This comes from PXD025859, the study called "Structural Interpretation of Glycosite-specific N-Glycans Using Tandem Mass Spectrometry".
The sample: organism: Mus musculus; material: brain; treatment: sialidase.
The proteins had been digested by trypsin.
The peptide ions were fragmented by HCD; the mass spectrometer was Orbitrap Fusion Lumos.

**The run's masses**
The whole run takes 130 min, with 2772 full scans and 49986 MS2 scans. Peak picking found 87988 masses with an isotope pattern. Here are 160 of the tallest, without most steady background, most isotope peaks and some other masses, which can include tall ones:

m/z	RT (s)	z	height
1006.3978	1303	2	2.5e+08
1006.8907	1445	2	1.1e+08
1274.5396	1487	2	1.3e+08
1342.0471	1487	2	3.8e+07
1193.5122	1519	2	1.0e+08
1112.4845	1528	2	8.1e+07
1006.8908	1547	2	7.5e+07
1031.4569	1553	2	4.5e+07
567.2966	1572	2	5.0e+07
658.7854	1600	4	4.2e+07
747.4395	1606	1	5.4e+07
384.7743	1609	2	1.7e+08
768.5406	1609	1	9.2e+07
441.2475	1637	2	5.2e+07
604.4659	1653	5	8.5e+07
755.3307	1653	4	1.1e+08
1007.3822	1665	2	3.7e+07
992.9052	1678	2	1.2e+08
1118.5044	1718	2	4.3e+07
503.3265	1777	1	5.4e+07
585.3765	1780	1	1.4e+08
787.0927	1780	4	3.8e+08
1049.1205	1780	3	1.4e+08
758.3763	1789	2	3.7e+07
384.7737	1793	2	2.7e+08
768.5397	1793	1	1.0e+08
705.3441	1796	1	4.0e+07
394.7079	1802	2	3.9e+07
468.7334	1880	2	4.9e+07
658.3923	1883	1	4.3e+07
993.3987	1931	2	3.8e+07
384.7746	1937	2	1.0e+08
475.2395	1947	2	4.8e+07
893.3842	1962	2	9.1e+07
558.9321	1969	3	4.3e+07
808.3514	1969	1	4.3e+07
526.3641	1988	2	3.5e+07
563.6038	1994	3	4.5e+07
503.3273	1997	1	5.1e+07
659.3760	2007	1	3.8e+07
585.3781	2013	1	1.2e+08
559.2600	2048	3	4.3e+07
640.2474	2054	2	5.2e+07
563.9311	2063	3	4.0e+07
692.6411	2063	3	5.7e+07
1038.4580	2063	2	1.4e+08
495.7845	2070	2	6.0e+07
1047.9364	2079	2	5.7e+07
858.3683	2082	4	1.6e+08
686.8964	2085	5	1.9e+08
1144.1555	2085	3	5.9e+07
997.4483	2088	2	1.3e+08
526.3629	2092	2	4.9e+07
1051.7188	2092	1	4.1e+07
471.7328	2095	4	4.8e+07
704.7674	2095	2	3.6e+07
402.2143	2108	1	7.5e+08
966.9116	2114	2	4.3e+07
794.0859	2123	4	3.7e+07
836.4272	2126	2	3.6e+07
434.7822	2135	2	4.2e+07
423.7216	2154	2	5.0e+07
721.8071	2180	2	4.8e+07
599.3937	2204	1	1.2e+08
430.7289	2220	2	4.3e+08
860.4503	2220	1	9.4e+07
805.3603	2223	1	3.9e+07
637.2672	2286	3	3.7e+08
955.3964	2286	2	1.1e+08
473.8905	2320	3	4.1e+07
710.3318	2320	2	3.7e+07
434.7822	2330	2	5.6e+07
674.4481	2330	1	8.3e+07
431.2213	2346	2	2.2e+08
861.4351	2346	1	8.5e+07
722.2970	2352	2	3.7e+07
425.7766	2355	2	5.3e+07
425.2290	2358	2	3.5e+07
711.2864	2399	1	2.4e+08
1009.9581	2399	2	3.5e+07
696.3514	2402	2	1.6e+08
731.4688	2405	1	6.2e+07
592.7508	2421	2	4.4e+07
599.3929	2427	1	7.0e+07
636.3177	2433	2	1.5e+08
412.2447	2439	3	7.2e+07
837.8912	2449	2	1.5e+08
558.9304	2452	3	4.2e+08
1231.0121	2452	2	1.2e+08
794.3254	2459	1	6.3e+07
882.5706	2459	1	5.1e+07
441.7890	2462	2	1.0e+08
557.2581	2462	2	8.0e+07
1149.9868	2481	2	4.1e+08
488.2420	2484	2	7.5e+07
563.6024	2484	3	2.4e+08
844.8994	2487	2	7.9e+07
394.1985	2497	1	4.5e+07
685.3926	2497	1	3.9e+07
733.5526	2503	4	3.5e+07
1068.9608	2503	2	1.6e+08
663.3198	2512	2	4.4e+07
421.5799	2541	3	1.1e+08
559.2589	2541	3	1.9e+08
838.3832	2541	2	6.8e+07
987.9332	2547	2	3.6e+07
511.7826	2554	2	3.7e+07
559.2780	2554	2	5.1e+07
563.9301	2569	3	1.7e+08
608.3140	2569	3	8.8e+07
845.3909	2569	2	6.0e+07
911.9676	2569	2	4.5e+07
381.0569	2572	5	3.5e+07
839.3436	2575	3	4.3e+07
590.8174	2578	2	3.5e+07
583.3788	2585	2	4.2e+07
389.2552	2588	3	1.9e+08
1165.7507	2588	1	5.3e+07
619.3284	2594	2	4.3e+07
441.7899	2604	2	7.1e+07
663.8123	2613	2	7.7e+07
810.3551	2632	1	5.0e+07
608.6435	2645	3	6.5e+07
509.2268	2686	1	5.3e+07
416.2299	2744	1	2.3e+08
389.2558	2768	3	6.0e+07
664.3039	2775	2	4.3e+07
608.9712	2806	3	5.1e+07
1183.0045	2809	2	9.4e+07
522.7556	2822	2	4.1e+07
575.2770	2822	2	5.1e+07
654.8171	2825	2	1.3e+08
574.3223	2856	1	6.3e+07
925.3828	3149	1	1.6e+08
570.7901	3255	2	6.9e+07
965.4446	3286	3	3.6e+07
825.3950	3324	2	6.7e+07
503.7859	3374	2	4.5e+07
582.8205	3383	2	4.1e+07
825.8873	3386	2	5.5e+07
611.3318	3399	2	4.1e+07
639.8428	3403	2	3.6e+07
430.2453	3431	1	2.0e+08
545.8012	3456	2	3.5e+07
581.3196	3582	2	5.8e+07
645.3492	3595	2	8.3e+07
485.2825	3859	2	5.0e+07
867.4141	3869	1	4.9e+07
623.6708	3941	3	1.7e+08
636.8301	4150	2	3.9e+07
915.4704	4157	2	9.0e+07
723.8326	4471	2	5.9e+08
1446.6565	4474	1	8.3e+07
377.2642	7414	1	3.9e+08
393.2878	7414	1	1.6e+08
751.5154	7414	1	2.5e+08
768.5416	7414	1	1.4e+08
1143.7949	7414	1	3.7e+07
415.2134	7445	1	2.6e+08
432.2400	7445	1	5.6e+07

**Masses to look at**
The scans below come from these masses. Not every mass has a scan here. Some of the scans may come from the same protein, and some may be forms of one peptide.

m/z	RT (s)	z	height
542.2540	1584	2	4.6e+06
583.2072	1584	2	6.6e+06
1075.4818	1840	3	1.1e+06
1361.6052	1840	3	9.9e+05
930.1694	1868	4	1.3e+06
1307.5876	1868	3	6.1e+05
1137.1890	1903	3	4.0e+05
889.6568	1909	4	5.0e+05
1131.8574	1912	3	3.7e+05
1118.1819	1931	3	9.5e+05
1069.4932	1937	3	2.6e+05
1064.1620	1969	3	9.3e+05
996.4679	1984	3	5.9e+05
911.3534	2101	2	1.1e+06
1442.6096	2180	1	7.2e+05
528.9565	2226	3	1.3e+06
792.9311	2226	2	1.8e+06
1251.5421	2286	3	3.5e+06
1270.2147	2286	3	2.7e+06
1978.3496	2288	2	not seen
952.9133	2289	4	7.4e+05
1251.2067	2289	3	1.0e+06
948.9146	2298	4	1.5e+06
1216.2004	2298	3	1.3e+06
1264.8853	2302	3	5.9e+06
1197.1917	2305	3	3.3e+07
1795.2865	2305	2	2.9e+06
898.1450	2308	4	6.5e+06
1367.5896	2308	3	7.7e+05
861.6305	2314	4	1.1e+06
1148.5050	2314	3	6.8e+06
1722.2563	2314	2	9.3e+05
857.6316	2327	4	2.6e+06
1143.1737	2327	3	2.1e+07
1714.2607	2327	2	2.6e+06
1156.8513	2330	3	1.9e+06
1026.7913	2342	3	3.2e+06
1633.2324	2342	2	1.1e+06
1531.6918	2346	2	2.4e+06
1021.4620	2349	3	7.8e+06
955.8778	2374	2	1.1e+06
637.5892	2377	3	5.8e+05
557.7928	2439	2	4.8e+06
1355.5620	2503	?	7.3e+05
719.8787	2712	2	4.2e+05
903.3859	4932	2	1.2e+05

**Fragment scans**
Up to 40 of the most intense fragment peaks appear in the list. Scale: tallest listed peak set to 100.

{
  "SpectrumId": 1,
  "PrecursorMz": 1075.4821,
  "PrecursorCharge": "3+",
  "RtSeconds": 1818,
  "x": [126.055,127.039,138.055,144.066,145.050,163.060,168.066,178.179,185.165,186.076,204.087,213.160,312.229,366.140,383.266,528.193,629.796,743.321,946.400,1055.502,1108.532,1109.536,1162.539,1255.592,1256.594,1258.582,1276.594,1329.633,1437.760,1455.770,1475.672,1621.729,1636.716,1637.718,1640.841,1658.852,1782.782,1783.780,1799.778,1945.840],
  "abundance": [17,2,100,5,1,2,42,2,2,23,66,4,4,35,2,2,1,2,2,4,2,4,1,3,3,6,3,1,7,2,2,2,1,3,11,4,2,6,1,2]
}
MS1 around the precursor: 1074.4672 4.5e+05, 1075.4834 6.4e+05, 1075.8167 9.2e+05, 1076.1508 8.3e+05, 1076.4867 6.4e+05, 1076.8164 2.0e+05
Matches:
1. VLVAPPSEEANTTK carrying about 1769 Da of N-glycan of unsettled composition | 90%
From: Excitatory amino acid transporter 2 (Slc1a2, P43006)
Identified fragments: {"oxonium HexNAc fragment": 138.055, "oxonium HexNAc fragment": 144.066, "oxonium HexNAc-2H2O": 168.066, "a2": 185.165, "oxonium HexNAc-H2O": 186.076, "oxonium HexNAc": 204.087, "b2": 213.160, "b3": 312.229, "oxonium HexHexNAc": 366.140, "b4": 383.266, "oxonium Hex2HexNAc": 528.193, "y10-H2O": 1055.502, "Y0": 1455.770, "Y1": 1658.852}

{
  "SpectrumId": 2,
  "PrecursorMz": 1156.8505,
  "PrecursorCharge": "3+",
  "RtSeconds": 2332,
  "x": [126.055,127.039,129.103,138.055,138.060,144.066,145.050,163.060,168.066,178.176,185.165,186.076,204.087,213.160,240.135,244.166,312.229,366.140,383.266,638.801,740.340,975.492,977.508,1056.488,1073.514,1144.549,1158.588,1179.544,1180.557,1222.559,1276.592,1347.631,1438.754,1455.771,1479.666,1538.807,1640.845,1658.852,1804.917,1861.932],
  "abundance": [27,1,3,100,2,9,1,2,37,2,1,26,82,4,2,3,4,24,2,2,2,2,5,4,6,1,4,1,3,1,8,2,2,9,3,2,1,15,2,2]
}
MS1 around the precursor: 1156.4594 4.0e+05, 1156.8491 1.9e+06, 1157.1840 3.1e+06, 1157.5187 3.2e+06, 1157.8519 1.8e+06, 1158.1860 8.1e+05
Matches:
1. VLVAPPSEEAN(+2012.75)TTK | 90%
From: Excitatory amino acid transporter 2 (Slc1a2, P43006)
Identified fragments: {"y1-H2O": 129.103, "oxonium HexNAc fragment": 138.055, "oxonium HexNAc fragment": 144.066, "oxonium HexNAc-2H2O": 168.066, "a2": 185.165, "oxonium HexNAc-H2O": 186.076, "oxonium HexNAc": 204.087, "b2": 213.160, "b3": 312.229, "oxonium HexHexNAc": 366.140, "b4": 383.266, "y10-NH3": 1056.488, "y10": 1073.514, "y11": 1144.549, "Y0": 1455.771, "Y1": 1658.852, "Y1+Fuc": 1804.917, "Y2": 1861.932}

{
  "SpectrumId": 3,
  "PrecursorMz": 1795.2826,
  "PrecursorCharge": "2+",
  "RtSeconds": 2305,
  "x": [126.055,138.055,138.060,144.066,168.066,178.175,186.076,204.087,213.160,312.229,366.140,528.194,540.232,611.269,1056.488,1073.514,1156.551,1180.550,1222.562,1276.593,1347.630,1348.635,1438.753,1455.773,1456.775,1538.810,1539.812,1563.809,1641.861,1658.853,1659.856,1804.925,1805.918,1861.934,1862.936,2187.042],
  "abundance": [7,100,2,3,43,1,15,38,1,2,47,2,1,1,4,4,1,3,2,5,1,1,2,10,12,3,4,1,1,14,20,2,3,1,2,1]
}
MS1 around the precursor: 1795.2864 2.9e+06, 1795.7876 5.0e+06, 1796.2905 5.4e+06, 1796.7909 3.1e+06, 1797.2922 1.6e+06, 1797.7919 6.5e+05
Matches:
1. VLVAPPSEEAN(+2133.77)TTK | 90%
From: Excitatory amino acid transporter 2 (Slc1a2, P43006)
Identified fragments: {"oxonium HexNAc fragment": 138.055, "oxonium HexNAc fragment": 144.066, "oxonium HexNAc-2H2O": 168.066, "oxonium HexNAc-H2O": 186.076, "oxonium HexNAc": 204.087, "b2": 213.160, "b3": 312.229, "oxonium HexHexNAc": 366.140, "oxonium Hex2HexNAc": 528.194, "PPSEE internal": 540.232, "PPSEEA internal": 611.269, "y10-NH3": 1056.488, "y10": 1073.514, "Y0": 1455.773, "Y0 13C": 1456.775, "Y1": 1658.853, "Y1 13C": 1659.856, "Y1+Fuc": 1804.925, "Y1+Fuc 13C": 1805.918, "Y2": 1861.934, "Y2 13C": 1862.936}

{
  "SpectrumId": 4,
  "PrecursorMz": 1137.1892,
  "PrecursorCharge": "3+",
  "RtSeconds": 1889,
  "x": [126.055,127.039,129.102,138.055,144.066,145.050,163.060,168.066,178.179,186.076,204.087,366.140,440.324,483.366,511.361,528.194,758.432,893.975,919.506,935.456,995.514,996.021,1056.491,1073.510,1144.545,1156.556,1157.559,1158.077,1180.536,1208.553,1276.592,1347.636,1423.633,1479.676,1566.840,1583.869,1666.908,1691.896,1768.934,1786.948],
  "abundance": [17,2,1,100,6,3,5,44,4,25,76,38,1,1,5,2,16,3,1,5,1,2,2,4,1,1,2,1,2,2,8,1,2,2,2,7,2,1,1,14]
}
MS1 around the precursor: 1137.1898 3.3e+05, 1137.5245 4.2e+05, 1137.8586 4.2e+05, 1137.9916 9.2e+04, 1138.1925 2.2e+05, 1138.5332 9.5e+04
Matches: unassigned

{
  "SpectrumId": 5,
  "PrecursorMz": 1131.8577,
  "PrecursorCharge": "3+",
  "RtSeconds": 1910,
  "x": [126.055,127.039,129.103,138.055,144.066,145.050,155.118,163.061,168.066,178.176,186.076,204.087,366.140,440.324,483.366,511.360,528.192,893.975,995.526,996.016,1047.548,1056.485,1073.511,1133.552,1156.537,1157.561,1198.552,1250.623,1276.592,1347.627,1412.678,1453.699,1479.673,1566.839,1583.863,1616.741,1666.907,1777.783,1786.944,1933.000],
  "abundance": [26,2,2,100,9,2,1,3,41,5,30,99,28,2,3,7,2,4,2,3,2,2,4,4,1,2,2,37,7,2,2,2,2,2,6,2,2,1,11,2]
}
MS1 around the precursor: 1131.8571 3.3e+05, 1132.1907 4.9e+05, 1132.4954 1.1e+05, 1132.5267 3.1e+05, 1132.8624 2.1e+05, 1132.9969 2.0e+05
Matches: no reliable match

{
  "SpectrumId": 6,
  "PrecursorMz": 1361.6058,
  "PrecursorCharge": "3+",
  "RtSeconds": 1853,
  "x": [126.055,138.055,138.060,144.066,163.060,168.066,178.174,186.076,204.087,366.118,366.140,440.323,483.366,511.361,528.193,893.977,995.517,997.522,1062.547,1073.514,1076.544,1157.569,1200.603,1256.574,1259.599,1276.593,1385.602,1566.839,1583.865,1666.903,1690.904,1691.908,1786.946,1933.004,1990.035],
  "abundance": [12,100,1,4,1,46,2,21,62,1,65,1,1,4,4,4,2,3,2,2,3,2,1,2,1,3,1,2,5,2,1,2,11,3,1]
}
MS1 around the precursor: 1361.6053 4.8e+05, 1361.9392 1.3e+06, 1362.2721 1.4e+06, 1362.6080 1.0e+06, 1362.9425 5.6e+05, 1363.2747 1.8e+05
Matches: unknown

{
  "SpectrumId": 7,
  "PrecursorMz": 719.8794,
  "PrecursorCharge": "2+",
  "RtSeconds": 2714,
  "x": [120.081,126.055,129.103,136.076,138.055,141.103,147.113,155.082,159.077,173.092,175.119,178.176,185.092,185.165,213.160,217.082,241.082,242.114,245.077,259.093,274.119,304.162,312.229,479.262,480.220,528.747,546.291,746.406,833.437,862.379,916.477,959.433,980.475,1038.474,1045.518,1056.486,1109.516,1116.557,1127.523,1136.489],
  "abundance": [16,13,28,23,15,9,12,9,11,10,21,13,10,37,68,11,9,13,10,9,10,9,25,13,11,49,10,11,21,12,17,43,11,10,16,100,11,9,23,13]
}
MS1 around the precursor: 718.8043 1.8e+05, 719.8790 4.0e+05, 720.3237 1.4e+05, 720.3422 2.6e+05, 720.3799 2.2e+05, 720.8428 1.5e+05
Matches:
1. VLVAPPSEEAN(-17.03)TTK | 35%
2. another sequence or form | 65%
From: Excitatory amino acid transporter 2 (Slc1a2, P43006), if the peptide is right
Identified fragments: {"y1-H2O": 129.103, "y1": 147.113, "PS internal": 185.092, "a2": 185.165, "b2": 213.160, "SE internal": 217.082, "EE-H2O internal": 241.082, "EE internal": 259.093, "b3": 312.229, "y9²⁺": 480.220, "y10²⁺": 528.747, "y8": 862.379, "y9": 959.433, "y10-H2O": 1038.474, "y10": 1056.486, "y11-H2O": 1109.516, "y11": 1127.523}

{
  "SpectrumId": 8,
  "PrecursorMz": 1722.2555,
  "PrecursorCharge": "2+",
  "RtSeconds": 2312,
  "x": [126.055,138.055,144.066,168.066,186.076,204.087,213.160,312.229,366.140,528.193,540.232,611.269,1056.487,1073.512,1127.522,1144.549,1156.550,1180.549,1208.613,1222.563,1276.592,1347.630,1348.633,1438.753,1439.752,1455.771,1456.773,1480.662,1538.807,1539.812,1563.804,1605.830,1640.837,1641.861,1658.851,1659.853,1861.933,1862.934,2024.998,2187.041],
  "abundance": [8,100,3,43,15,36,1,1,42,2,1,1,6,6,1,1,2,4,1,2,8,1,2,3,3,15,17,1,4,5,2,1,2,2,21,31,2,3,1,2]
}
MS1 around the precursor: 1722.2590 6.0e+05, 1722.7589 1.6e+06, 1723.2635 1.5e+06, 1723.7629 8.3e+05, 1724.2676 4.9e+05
Matches:
1. VLVAPPSEEAN(+1987.71)TTK | 90%
From: Excitatory amino acid transporter 2 (Slc1a2, P43006)
Identified fragments: {"oxonium HexNAc fragment": 138.055, "oxonium HexNAc fragment": 144.066, "oxonium HexNAc-2H2O": 168.066, "oxonium HexNAc-H2O": 186.076, "oxonium HexNAc": 204.087, "b2": 213.160, "b3": 312.229, "oxonium HexHexNAc": 366.140, "oxonium Hex2HexNAc": 528.193, "PPSEE internal": 540.232, "PPSEEA internal": 611.269, "y10-NH3": 1056.487, "y10": 1073.512, "y11-NH3": 1127.522, "y11": 1144.549, "b12": 1208.613, "Y0": 1455.771, "Y0 13C": 1456.773, "Y1": 1658.851, "Y1 13C": 1659.853, "Y2": 1861.933, "Y2 13C": 1862.934}

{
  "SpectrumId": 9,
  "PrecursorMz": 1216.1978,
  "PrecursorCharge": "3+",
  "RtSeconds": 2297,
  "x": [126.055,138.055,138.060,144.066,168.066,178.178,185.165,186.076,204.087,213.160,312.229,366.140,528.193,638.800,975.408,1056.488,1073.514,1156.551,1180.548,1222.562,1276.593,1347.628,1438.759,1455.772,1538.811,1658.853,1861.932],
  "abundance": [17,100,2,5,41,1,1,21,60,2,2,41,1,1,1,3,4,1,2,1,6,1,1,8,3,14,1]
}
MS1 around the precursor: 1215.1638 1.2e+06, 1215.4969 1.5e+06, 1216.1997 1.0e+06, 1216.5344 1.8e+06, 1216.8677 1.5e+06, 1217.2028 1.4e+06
Matches:
1. VLVAPPSEEAN(+2190.79)TTK | 90%
From: Excitatory amino acid transporter 2 (Slc1a2, P43006)
Identified fragments: {"oxonium HexNAc fragment": 138.055, "oxonium HexNAc fragment": 144.066, "oxonium HexNAc-2H2O": 168.066, "a2": 185.165, "oxonium HexNAc-H2O": 186.076, "oxonium HexNAc": 204.087, "b2": 213.160, "b3": 312.229, "oxonium HexHexNAc": 366.140, "oxonium Hex2HexNAc": 528.193, "y10-NH3": 1056.488, "y10": 1073.514, "Y0": 1455.772, "Y1": 1658.853, "Y2": 1861.932}

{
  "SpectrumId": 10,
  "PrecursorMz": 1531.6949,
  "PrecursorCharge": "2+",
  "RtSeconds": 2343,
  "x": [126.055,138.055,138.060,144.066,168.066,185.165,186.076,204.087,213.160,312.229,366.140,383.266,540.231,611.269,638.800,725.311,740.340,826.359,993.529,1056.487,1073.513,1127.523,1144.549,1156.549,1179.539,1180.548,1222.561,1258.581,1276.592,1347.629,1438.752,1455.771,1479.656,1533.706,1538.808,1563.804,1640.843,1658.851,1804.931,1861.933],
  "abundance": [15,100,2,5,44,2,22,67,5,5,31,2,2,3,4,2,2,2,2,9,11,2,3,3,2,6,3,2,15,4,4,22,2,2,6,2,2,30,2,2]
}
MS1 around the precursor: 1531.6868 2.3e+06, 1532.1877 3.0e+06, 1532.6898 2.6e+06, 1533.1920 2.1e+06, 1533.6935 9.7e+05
Matches:
1. VLVAPPSEEANTTK plus an N-glycan near 1607 Da; its composition is open | 90%
From: Excitatory amino acid transporter 2 (Slc1a2, P43006)
Identified fragments: {"oxonium HexNAc fragment": 138.055, "oxonium HexNAc fragment": 144.066, "oxonium HexNAc-2H2O": 168.066, "a2": 185.165, "oxonium HexNAc-H2O": 186.076, "oxonium HexNAc": 204.087, "b2": 213.160, "b3": 312.229, "oxonium HexHexNAc": 366.140, "b4": 383.266, "PPSEE internal": 540.231, "PPSEEA internal": 611.269, "b10": 993.529, "y10-NH3": 1056.487, "y10": 1073.513, "y11-NH3": 1127.523, "y11": 1144.549, "Y0": 1455.771, "Y1": 1658.851, "Y2": 1861.933}

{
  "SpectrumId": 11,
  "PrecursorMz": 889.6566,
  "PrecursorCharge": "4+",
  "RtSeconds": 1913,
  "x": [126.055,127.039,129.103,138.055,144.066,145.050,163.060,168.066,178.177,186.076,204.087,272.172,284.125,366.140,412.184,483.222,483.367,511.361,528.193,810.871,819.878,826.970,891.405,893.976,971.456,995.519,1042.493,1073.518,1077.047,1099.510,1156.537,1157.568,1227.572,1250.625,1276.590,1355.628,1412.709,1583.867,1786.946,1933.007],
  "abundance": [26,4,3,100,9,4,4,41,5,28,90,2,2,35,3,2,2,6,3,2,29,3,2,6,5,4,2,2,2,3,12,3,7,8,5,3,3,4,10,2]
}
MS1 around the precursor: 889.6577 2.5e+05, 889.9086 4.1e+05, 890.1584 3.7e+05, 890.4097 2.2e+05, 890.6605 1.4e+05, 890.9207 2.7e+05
Matches: no confident match

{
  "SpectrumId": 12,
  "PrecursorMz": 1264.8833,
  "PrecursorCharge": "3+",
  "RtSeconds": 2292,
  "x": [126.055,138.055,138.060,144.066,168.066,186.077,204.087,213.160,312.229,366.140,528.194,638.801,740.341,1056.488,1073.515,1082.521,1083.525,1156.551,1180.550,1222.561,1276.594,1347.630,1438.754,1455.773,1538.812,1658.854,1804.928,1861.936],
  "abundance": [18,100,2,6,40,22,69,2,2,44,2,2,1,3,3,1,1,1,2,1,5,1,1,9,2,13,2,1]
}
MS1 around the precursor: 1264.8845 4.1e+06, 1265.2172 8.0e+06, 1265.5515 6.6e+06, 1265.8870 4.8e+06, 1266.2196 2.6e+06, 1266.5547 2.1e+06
Matches:
1. VLVAPPSEEAN(+2336.85)TTK | 90%
From: Excitatory amino acid transporter 2 (Slc1a2, P43006)
Identified fragments: {"oxonium HexNAc fragment": 138.055, "oxonium HexNAc fragment": 144.066, "oxonium HexNAc-2H2O": 168.066, "oxonium HexNAc-H2O": 186.077, "oxonium HexNAc": 204.087, "b2": 213.160, "b3": 312.229, "oxonium HexHexNAc": 366.140, "oxonium Hex2HexNAc": 528.194, "y10-NH3": 1056.488, "y10": 1073.515, "Y0": 1455.773, "Y1": 1658.854, "Y1+Fuc": 1804.928, "Y2": 1861.936}

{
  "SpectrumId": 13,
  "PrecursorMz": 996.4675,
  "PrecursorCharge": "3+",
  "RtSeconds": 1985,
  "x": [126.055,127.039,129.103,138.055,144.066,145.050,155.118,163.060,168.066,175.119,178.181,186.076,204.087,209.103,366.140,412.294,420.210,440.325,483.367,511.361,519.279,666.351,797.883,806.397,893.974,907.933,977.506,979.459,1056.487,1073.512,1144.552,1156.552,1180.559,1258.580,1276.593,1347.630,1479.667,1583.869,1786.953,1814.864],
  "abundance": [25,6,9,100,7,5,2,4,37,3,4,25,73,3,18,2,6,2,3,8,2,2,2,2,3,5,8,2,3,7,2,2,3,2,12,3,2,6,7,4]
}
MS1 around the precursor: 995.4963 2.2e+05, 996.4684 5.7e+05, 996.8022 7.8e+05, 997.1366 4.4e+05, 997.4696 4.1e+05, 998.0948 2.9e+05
Matches: not identified

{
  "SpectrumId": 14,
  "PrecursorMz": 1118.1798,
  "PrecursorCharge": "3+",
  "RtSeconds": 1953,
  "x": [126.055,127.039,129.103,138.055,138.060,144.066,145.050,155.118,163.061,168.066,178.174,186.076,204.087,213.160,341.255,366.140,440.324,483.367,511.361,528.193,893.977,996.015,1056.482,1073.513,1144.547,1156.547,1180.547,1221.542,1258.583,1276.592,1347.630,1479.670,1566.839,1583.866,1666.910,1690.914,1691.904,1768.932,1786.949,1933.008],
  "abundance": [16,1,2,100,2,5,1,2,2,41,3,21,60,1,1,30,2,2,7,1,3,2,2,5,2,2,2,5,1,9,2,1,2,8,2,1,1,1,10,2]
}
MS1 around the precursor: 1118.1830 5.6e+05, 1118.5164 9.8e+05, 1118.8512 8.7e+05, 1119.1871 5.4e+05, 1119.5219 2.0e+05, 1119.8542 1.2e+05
Matches:
1. KVLVAPPSEEAN(+1768.64)TTK | 90%
From: Excitatory amino acid transporter 2 (Slc1a2, P43006)
Identified fragments: {"y1-H2O": 129.103, "oxonium HexNAc fragment": 138.055, "oxonium HexNAc fragment": 144.066, "oxonium HexNAc-2H2O": 168.066, "oxonium HexNAc-H2O": 186.076, "oxonium HexNAc": 204.087, "VL internal": 213.160, "b3": 341.255, "oxonium HexHexNAc": 366.140, "b4": 440.324, "a5": 483.367, "b5": 511.361, "oxonium Hex2HexNAc": 528.193, "Y1²⁺": 893.977, "y10-NH3": 1056.482, "y10": 1073.513, "y11": 1144.547, "Y0": 1583.866, "Y1": 1786.949, "Y1+Fuc": 1933.008}

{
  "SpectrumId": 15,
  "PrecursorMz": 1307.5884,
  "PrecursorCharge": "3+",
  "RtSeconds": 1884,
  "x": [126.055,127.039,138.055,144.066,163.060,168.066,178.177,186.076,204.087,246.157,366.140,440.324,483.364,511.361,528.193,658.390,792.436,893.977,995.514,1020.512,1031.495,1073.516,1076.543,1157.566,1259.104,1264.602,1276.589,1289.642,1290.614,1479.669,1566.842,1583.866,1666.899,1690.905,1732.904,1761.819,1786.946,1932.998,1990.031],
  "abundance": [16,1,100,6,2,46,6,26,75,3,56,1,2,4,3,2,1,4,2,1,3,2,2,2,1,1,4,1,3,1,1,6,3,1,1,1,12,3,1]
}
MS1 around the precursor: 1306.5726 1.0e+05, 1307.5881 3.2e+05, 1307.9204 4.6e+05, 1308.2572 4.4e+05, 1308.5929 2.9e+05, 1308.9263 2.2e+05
Matches: none found

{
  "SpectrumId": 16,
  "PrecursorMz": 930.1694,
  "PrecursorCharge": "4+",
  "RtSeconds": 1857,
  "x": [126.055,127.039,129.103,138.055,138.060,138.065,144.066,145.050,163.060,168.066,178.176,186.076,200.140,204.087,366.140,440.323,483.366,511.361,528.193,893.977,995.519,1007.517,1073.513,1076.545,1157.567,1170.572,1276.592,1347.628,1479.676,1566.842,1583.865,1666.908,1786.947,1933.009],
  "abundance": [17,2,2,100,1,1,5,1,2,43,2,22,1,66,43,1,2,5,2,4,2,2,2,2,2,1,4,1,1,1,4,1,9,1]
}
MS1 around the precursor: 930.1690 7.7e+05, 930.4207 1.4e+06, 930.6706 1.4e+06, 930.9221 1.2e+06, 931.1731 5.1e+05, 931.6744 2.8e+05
Matches: no confident match

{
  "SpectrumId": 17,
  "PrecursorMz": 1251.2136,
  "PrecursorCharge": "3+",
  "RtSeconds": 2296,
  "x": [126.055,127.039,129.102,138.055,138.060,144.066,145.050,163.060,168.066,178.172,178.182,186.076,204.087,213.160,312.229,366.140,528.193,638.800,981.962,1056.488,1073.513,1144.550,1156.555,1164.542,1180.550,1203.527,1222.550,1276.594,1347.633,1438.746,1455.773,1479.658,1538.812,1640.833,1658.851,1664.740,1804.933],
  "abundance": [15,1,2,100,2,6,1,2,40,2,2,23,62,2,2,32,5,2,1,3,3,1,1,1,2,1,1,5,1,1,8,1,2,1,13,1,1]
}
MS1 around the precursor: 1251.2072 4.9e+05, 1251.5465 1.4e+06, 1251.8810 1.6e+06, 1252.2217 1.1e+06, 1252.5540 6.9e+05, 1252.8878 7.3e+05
Matches:
1. VLVAPPSEEANTTK with an N-glycan of about 2296 Da, composition not settled | 90%
From: Excitatory amino acid transporter 2 (Slc1a2, P43006)
Identified fragments: {"y1-H2O": 129.102, "oxonium HexNAc fragment": 138.055, "oxonium HexNAc fragment": 144.066, "oxonium HexNAc-2H2O": 168.066, "oxonium HexNAc-H2O": 186.076, "oxonium HexNAc": 204.087, "b2": 213.160, "b3": 312.229, "oxonium HexHexNAc": 366.140, "oxonium Hex2HexNAc": 528.193, "y10-NH3": 1056.488, "y10": 1073.513, "y11": 1144.550, "Y0": 1455.773, "Y1": 1658.851, "Y1+Fuc": 1804.933}

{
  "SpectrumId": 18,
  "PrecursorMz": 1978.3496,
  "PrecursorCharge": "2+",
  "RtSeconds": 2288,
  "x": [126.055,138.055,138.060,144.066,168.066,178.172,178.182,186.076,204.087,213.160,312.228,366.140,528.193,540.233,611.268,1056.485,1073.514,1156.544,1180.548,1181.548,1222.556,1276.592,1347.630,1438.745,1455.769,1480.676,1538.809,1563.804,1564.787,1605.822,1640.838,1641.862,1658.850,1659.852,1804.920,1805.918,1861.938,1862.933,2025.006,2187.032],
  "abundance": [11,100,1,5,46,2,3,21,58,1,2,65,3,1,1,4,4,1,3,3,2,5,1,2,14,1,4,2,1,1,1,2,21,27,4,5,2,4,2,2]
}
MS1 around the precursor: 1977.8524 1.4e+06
Matches:
1. VLVAPPSEEAN(+2498.90)TTK at M+1 | 90%
From: Excitatory amino acid transporter 2 (Slc1a2, P43006)
Identified fragments: {"oxonium HexNAc fragment": 138.055, "oxonium HexNAc fragment": 144.066, "oxonium HexNAc-2H2O": 168.066, "oxonium HexNAc-H2O": 186.076, "oxonium HexNAc": 204.087, "b2": 213.160, "b3": 312.228, "oxonium HexHexNAc": 366.140, "oxonium Hex2HexNAc": 528.193, "PPSEE internal": 540.233, "PPSEEA internal": 611.268, "y10-NH3": 1056.485, "y10": 1073.514, "Y0": 1455.769, "Y1": 1658.850, "Y1 13C": 1659.852, "Y1+Fuc": 1804.920, "Y1+Fuc 13C": 1805.918, "Y2": 1861.938, "Y2 13C": 1862.933}

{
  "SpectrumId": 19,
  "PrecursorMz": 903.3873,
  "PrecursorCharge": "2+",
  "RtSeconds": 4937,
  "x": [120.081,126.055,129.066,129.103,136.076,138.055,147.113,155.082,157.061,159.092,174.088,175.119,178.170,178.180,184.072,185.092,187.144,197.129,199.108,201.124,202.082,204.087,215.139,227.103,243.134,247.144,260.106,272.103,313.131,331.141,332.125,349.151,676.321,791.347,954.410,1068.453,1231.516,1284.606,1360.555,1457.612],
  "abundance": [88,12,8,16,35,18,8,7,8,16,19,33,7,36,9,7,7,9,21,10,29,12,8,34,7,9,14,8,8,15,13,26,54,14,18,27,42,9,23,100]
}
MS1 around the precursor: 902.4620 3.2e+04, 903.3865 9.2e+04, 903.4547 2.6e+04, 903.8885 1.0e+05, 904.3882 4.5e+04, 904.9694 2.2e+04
Matches:
1. NSFPEYNYDWWER | 99%
From: Secretogranin-1 (Chgb, P16014)
Identified fragments: {"immonium F": 120.081, "immonium Y": 136.076, "immonium W": 159.092, "a2": 174.088, "y1": 175.119, "b2-H2O": 184.072, "PE-CO internal": 199.108, "b2": 202.082, "PE internal": 227.103, "b3-H2O": 331.141, "b3-NH3": 332.125, "b3": 349.151, "y4": 676.321, "y5": 791.347, "y6": 954.410, "y7": 1068.453, "y8": 1231.516, "y9": 1360.555, "y10": 1457.612}

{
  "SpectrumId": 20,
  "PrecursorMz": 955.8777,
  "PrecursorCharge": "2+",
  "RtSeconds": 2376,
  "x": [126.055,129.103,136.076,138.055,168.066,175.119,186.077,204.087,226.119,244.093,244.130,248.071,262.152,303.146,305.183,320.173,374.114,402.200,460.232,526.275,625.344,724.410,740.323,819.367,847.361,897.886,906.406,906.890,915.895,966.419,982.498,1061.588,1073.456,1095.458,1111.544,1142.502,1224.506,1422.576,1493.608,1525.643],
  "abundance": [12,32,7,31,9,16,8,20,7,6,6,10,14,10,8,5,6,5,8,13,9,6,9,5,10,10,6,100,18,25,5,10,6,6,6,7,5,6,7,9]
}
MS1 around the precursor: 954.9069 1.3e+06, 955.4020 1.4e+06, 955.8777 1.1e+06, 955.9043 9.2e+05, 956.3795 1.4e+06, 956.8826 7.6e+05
Matches:
1. YRAS(+79.97)EEEPEYGEESR | 99%
From: Secretogranin-1 (Chgb, P16014)
Identified fragments: {"immonium Y": 136.076, "y1": 175.119, "y2": 262.152, "b2-NH3": 303.146, "b2": 320.173, "b4-H3PO4": 460.232, "y6": 740.323, "b7-H3PO4": 847.361, "p-H3PO4²⁺": 906.890, "y8": 966.419, "b9-H3PO4": 1073.456, "y9": 1095.458, "y10": 1224.506, "b12-H3PO4": 1422.576, "y13-H3PO4": 1493.608}

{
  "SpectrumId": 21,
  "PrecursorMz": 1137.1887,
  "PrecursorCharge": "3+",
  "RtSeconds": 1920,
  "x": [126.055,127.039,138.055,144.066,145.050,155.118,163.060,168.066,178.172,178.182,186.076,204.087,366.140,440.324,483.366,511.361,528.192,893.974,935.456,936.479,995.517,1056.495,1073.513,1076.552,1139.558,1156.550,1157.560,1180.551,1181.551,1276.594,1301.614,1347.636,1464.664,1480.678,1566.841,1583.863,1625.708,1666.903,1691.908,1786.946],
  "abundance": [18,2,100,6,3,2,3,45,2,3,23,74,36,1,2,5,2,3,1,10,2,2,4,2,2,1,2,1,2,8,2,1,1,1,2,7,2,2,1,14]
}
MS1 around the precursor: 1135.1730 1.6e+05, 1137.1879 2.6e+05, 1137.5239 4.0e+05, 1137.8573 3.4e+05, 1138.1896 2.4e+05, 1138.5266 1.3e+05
Matches: not identified

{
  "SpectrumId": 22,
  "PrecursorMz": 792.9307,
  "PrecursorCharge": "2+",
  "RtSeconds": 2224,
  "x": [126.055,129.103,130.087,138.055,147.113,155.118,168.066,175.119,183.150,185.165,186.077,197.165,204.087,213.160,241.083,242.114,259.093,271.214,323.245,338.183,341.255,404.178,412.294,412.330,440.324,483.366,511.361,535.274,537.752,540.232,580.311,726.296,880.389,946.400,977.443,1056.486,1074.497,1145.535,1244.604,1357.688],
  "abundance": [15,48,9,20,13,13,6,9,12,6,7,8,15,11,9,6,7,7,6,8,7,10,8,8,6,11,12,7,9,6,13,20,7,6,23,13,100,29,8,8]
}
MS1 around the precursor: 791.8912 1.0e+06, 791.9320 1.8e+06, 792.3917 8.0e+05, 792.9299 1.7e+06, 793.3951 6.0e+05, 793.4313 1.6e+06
Matches:
1. KVLVAPPSEEAN(+0.98)TTK | 85%
2. another sequence or form | 15%
From: Excitatory amino acid transporter 2 (Slc1a2, P43006)
Identified fragments: {"y1-H2O": 129.103, "y1-NH3": 130.087, "y1": 147.113, "VL-CO internal": 185.165, "VL internal": 213.160, "EE-H2O internal": 241.083, "EE internal": 259.093, "b3-H2O": 323.245, "b3": 341.255, "a4": 412.330, "b4": 440.324, "a5": 483.366, "b5": 511.361, "y5": 535.274, "y10²⁺": 537.752, "PPSEE internal": 540.232, "y8": 880.389, "y9": 977.443, "y10-H2O": 1056.486, "y10": 1074.497, "y11": 1145.535, "y12": 1244.604, "y13": 1357.688}

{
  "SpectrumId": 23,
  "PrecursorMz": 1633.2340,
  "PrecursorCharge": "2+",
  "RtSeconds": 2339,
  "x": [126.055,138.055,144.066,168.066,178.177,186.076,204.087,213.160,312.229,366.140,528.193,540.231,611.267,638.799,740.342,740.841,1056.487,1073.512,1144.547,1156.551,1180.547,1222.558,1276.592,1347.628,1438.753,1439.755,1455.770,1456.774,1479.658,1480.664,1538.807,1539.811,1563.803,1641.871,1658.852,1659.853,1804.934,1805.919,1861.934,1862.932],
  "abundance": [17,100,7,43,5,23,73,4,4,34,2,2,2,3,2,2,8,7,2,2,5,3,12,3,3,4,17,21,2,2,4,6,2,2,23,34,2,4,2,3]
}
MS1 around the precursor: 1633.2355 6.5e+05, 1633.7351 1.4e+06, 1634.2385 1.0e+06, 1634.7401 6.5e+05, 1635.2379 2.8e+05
Matches:
1. VLVAPPSEEANTTK plus an N-glycan near 1810 Da; its composition is open | 90%
From: Excitatory amino acid transporter 2 (Slc1a2, P43006)
Identified fragments: {"oxonium HexNAc fragment": 138.055, "oxonium HexNAc fragment": 144.066, "oxonium HexNAc-2H2O": 168.066, "oxonium HexNAc-H2O": 186.076, "oxonium HexNAc": 204.087, "b2": 213.160, "b3": 312.229, "oxonium HexHexNAc": 366.140, "oxonium Hex2HexNAc": 528.193, "PPSEE internal": 540.231, "PPSEEA internal": 611.267, "y10-NH3": 1056.487, "y10": 1073.512, "y11": 1144.547, "Y0": 1455.770, "Y0 13C": 1456.774, "Y1": 1658.852, "Y1 13C": 1659.853, "Y1+Fuc": 1804.934, "Y2": 1861.934, "Y2 13C": 1862.932}

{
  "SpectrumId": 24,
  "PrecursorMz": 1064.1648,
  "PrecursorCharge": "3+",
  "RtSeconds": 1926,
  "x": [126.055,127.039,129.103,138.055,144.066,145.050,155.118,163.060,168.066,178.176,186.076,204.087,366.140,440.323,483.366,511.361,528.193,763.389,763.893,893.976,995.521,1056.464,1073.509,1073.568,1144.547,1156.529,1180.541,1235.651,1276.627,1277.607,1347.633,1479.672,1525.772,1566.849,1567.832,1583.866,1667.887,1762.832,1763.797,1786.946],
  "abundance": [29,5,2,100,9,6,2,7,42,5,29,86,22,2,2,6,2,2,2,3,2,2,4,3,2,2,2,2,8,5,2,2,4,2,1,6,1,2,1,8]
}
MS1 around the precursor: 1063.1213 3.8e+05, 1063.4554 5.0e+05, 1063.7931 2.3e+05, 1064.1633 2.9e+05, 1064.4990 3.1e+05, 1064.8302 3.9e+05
Matches:
1. KVLVAPPSEEANTTK with an N-glycan of about 1607 Da, composition not settled | 90%
From: Excitatory amino acid transporter 2 (Slc1a2, P43006)
Identified fragments: {"y1-H2O": 129.103, "oxonium HexNAc fragment": 138.055, "oxonium HexNAc fragment": 144.066, "oxonium HexNAc-2H2O": 168.066, "oxonium HexNAc-H2O": 186.076, "oxonium HexNAc": 204.087, "oxonium HexHexNAc": 366.140, "b4": 440.323, "a5": 483.366, "b5": 511.361, "oxonium Hex2HexNAc": 528.193, "Y1²⁺": 893.976, "Y2²⁺": 995.521, "y10": 1073.509, "y11": 1144.547, "b12": 1235.651, "Y0": 1583.866, "Y1": 1786.946}

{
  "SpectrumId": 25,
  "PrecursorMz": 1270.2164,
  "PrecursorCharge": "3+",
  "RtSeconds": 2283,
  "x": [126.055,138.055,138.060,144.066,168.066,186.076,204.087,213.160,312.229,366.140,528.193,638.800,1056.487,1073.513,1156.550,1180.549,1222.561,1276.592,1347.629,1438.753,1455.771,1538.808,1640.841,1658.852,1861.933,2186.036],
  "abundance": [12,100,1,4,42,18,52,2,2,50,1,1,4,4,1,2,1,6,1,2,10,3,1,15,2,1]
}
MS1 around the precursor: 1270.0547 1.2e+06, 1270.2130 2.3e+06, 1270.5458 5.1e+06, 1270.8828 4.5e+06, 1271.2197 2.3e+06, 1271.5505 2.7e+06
Matches:
1. VLVAPPSEEAN(+2352.85)TTK | 90%
From: Excitatory amino acid transporter 2 (Slc1a2, P43006)
Identified fragments: {"oxonium HexNAc fragment": 138.055, "oxonium HexNAc fragment": 144.066, "oxonium HexNAc-2H2O": 168.066, "oxonium HexNAc-H2O": 186.076, "oxonium HexNAc": 204.087, "b2": 213.160, "b3": 312.229, "oxonium HexHexNAc": 366.140, "oxonium Hex2HexNAc": 528.193, "y10-NH3": 1056.487, "y10": 1073.513, "Y0": 1455.771, "Y1": 1658.852, "Y2": 1861.933, "Y4": 2186.036}

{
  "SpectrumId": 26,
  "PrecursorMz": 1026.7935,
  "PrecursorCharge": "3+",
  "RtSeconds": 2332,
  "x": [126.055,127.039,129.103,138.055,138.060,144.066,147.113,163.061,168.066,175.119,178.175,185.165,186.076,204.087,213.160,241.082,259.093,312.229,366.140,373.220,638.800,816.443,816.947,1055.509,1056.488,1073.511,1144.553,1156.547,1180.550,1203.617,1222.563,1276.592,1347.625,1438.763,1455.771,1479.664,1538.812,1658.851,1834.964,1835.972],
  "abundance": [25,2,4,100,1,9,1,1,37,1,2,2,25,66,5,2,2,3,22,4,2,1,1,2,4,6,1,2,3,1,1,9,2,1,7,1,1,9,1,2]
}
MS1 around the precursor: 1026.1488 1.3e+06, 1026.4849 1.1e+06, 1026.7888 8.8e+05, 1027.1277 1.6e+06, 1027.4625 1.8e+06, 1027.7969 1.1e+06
Matches:
1. VLVAPPSEEAN(+1622.58)TTK | 90%
From: Excitatory amino acid transporter 2 (Slc1a2, P43006)
Identified fragments: {"y1-H2O": 129.103, "oxonium HexNAc fragment": 138.055, "oxonium HexNAc fragment": 144.066, "y1": 147.113, "oxonium HexNAc-2H2O": 168.066, "a2": 185.165, "oxonium HexNAc-H2O": 186.076, "oxonium HexNAc": 204.087, "b2": 213.160, "EE-H2O internal": 241.082, "EE internal": 259.093, "b3": 312.229, "oxonium HexHexNAc": 366.140, "y10-H2O": 1055.509, "y10-NH3": 1056.488, "y10": 1073.511, "y11": 1144.553, "Y0": 1455.771, "Y1": 1658.851}

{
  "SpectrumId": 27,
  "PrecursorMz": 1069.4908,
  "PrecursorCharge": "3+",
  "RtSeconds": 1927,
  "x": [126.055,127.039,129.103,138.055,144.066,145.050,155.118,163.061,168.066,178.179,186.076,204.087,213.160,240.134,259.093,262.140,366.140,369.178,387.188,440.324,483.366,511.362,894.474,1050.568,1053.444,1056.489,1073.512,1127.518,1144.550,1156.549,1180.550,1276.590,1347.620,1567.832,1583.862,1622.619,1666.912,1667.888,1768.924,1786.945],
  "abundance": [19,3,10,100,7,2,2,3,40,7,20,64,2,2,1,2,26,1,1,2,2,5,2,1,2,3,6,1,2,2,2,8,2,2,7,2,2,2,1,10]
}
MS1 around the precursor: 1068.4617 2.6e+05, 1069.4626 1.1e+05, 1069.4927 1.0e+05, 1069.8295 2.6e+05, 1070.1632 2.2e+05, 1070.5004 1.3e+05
Matches:
1. KVLVAPPSEEAN(+1622.58)TTK | 90%
From: Excitatory amino acid transporter 2 (Slc1a2, P43006)
Identified fragments: {"y1-H2O": 129.103, "oxonium HexNAc fragment": 138.055, "oxonium HexNAc fragment": 144.066, "oxonium HexNAc-2H2O": 168.066, "oxonium HexNAc-H2O": 186.076, "oxonium HexNAc": 204.087, "VL internal": 213.160, "EE internal": 259.093, "oxonium HexHexNAc": 366.140, "b4": 440.324, "a5": 483.366, "b5": 511.362, "y10-NH3": 1056.489, "y10": 1073.512, "y11-NH3": 1127.518, "y11": 1144.550, "Y0": 1583.862, "Y1": 1786.945}

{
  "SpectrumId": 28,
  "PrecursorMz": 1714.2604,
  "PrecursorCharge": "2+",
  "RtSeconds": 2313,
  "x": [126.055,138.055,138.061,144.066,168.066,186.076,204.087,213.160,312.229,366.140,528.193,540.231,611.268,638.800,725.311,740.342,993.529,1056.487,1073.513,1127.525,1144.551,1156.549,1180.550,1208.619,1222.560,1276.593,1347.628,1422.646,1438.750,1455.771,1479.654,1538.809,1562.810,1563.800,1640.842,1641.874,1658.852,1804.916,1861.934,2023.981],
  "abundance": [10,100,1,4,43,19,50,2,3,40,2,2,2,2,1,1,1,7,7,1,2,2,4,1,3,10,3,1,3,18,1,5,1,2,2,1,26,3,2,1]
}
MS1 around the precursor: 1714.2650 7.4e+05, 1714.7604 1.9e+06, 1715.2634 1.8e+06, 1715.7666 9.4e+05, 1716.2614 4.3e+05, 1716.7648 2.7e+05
Matches:
1. VLVAPPSEEANTTK with an N-glycan of about 1972 Da, composition not settled | 90%
From: Excitatory amino acid transporter 2 (Slc1a2, P43006)
Identified fragments: {"oxonium HexNAc fragment": 138.055, "oxonium HexNAc fragment": 144.066, "oxonium HexNAc-2H2O": 168.066, "oxonium HexNAc-H2O": 186.076, "oxonium HexNAc": 204.087, "b2": 213.160, "b3": 312.229, "oxonium HexHexNAc": 366.140, "oxonium Hex2HexNAc": 528.193, "PPSEE internal": 540.231, "PPSEEA internal": 611.268, "b10": 993.529, "y10-NH3": 1056.487, "y10": 1073.513, "y11-NH3": 1127.525, "y11": 1144.551, "b12": 1208.619, "Y0": 1455.771, "Y1": 1658.852, "Y1+Fuc": 1804.916, "Y2": 1861.934, "Y3": 2023.981}

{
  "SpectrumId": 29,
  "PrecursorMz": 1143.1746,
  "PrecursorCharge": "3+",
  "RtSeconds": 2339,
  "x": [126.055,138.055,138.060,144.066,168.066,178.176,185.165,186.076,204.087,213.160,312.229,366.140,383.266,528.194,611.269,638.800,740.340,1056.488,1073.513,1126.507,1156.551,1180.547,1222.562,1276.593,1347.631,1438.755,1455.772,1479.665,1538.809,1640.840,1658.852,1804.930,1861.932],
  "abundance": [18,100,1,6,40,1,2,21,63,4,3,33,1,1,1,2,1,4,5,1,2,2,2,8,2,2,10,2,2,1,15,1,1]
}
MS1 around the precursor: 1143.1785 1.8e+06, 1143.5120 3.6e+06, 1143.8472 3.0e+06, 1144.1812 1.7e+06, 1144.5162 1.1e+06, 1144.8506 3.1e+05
Matches:
1. VLVAPPSEEAN(+1971.72)TTK | 90%
From: Excitatory amino acid transporter 2 (Slc1a2, P43006)
Identified fragments: {"oxonium HexNAc fragment": 138.055, "oxonium HexNAc fragment": 144.066, "oxonium HexNAc-2H2O": 168.066, "a2": 185.165, "oxonium HexNAc-H2O": 186.076, "oxonium HexNAc": 204.087, "b2": 213.160, "b3": 312.229, "oxonium HexHexNAc": 366.140, "b4": 383.266, "oxonium Hex2HexNAc": 528.194, "PPSEEA internal": 611.269, "y10-NH3": 1056.488, "y10": 1073.513, "Y0": 1455.772, "Y1": 1658.852, "Y1+Fuc": 1804.930, "Y2": 1861.932}

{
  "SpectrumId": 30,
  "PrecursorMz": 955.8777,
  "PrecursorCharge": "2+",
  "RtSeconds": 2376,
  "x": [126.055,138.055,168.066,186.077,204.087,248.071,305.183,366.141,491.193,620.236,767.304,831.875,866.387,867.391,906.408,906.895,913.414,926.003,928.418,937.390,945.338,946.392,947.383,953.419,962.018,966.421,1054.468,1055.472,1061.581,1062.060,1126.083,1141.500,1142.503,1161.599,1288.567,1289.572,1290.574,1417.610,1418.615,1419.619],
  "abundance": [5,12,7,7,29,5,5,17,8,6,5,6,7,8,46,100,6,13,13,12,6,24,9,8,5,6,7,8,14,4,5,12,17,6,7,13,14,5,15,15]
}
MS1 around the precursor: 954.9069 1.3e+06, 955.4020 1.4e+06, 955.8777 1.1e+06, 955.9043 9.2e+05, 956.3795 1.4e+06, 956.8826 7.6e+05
Matches:
1. YRAS(+79.97)EEEPEYGEESR | 25%
2. Y(+79.97)RASEEEPEYGEESR | 10%
3. another sequence or form | 65%
From: Secretogranin-1 (Chgb, P16014), if the peptide is right
Identified fragments for the first candidate: {"p-H3PO4²⁺": 906.895, "b7": 945.338, "y8": 966.421}

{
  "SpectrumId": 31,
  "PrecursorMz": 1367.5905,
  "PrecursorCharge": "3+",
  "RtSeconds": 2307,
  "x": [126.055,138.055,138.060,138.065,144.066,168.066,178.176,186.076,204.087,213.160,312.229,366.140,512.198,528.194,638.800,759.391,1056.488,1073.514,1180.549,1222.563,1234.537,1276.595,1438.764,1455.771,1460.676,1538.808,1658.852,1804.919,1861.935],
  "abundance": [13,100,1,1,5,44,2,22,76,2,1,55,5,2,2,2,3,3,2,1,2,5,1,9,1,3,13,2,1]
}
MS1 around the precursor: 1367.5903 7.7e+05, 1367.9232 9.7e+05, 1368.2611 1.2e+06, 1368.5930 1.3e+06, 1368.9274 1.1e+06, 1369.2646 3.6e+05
Matches:
1. VLVAPPSEEANTTK, glycosylated (about 2645 Da of glycan, composition uncertain) | 90%
From: Excitatory amino acid transporter 2 (Slc1a2, P43006)
Identified fragments: {"oxonium HexNAc fragment": 138.055, "oxonium HexNAc fragment": 144.066, "oxonium HexNAc-2H2O": 168.066, "oxonium HexNAc-H2O": 186.076, "oxonium HexNAc": 204.087, "b2": 213.160, "b3": 312.229, "oxonium HexHexNAc": 366.140, "oxonium HexHexNAcFuc": 512.198, "oxonium Hex2HexNAc": 528.194, "y10-NH3": 1056.488, "y10": 1073.514, "Y0": 1455.771, "Y1": 1658.852, "Y1+Fuc": 1804.919, "Y2": 1861.935}

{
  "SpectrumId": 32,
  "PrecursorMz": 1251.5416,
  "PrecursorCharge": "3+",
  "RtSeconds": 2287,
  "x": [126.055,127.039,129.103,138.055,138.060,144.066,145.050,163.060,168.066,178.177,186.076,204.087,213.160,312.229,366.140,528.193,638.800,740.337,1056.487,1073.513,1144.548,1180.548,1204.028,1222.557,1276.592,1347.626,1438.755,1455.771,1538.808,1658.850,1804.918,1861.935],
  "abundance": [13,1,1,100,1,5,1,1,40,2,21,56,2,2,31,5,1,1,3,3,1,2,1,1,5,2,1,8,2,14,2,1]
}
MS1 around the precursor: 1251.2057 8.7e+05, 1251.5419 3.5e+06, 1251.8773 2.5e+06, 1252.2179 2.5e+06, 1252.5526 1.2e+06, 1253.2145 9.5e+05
Matches:
1. VLVAPPSEEAN(+2295.82)TTK at M+1 | 90%
From: Excitatory amino acid transporter 2 (Slc1a2, P43006)
Identified fragments: {"y1-H2O": 129.103, "oxonium HexNAc fragment": 138.055, "oxonium HexNAc fragment": 144.066, "oxonium HexNAc-2H2O": 168.066, "oxonium HexNAc-H2O": 186.076, "oxonium HexNAc": 204.087, "b2": 213.160, "b3": 312.229, "oxonium HexHexNAc": 366.140, "oxonium Hex2HexNAc": 528.193, "y10-NH3": 1056.487, "y10": 1073.513, "y11": 1144.548, "Y0": 1455.771, "Y1": 1658.850, "Y1+Fuc": 1804.918, "Y2": 1861.935}

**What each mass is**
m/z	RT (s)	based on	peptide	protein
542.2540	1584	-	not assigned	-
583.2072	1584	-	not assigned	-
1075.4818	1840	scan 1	VLVAPPSEEANTTK with an N-glycan of about 1769 Da, composition not settled	Slc1a2
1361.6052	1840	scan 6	not assigned	-
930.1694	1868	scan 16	not assigned	-
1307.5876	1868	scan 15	not assigned	-
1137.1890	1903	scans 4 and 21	not assigned	-
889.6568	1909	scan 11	not assigned	-
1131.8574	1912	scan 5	not assigned	-
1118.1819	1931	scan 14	KVLVAPPSEEAN(+1768.64)TTK	Slc1a2
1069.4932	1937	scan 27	KVLVAPPSEEAN(+1622.58)TTK	Slc1a2
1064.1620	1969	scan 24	KVLVAPPSEEANTTK carrying about 1607 Da of N-glycan of unsettled composition	Slc1a2
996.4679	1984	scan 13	not assigned	-
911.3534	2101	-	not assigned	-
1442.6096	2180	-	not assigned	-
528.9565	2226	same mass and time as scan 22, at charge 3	KVLVAPPSEEAN(+0.98)TTK	Slc1a2
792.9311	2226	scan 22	KVLVAPPSEEAN(+0.98)TTK	Slc1a2
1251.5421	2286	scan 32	VLVAPPSEEAN(+2295.82)TTK at M+1	Slc1a2
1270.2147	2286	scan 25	VLVAPPSEEAN(+2352.85)TTK	Slc1a2
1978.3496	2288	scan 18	VLVAPPSEEAN(+2498.90)TTK at M+1	Slc1a2
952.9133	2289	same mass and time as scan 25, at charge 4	VLVAPPSEEAN(+2352.85)TTK	Slc1a2
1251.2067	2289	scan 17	VLVAPPSEEANTTK carrying about 2296 Da of N-glycan of unsettled composition	Slc1a2
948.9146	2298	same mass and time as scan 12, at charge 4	VLVAPPSEEAN(+2336.85)TTK	Slc1a2
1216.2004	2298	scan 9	VLVAPPSEEAN(+2190.79)TTK	Slc1a2
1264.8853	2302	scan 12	VLVAPPSEEAN(+2336.85)TTK	Slc1a2
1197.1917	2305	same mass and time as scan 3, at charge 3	VLVAPPSEEAN(+2133.77)TTK	Slc1a2
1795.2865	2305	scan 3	VLVAPPSEEAN(+2133.77)TTK	Slc1a2
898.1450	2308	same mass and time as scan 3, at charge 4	VLVAPPSEEAN(+2133.77)TTK	Slc1a2
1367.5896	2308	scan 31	VLVAPPSEEANTTK plus an N-glycan near 2645 Da; its composition is open	Slc1a2
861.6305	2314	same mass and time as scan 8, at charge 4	VLVAPPSEEAN(+1987.71)TTK	Slc1a2
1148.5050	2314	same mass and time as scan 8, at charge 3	VLVAPPSEEAN(+1987.71)TTK	Slc1a2
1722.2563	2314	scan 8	VLVAPPSEEAN(+1987.71)TTK	Slc1a2
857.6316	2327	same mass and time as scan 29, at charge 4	VLVAPPSEEAN(+1971.72)TTK	Slc1a2
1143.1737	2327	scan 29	VLVAPPSEEAN(+1971.72)TTK	Slc1a2
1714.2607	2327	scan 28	VLVAPPSEEANTTK, glycosylated (about 1972 Da of glycan, composition uncertain)	Slc1a2
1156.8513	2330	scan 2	VLVAPPSEEAN(+2012.75)TTK	Slc1a2
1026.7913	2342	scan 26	VLVAPPSEEAN(+1622.58)TTK	Slc1a2
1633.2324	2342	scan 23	VLVAPPSEEANTTK carrying about 1810 Da of N-glycan of unsettled composition	Slc1a2
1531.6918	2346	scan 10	VLVAPPSEEANTTK plus an N-glycan near 1607 Da; its composition is open	Slc1a2
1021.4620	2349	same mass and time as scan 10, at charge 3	VLVAPPSEEANTTK plus an N-glycan near 1607 Da; its composition is open	Slc1a2
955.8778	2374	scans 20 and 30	YRAS(+79.97)EEEPEYGEESR	Chgb
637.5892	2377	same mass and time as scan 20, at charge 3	YRAS(+79.97)EEEPEYGEESR	Chgb
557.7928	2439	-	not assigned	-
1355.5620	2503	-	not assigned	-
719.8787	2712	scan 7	VLVAPPSEEAN(-17.03)TTK (only a guess)	Slc1a2, if the peptide is right
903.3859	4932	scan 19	NSFPEYNYDWWER	Chgb

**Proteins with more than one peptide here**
- Scans 1, 2, 3, 8, 9, 10, 12, 14, 17, 18, 22, 23, 24, 25, 26, 27, 28, 29, 31 and 32: 2 peptides of Excitatory amino acid transporter 2 (Slc1a2, P43006). These scans cover residues 194-208 of its 572 residues. Scan 7 may belong here too.
- Scans 19 and 20: 2 peptides of Secretogranin-1 (Chgb, P16014). These scans cover residues 339-353 and 561-573 of its 677 residues. Scan 30 may belong here too.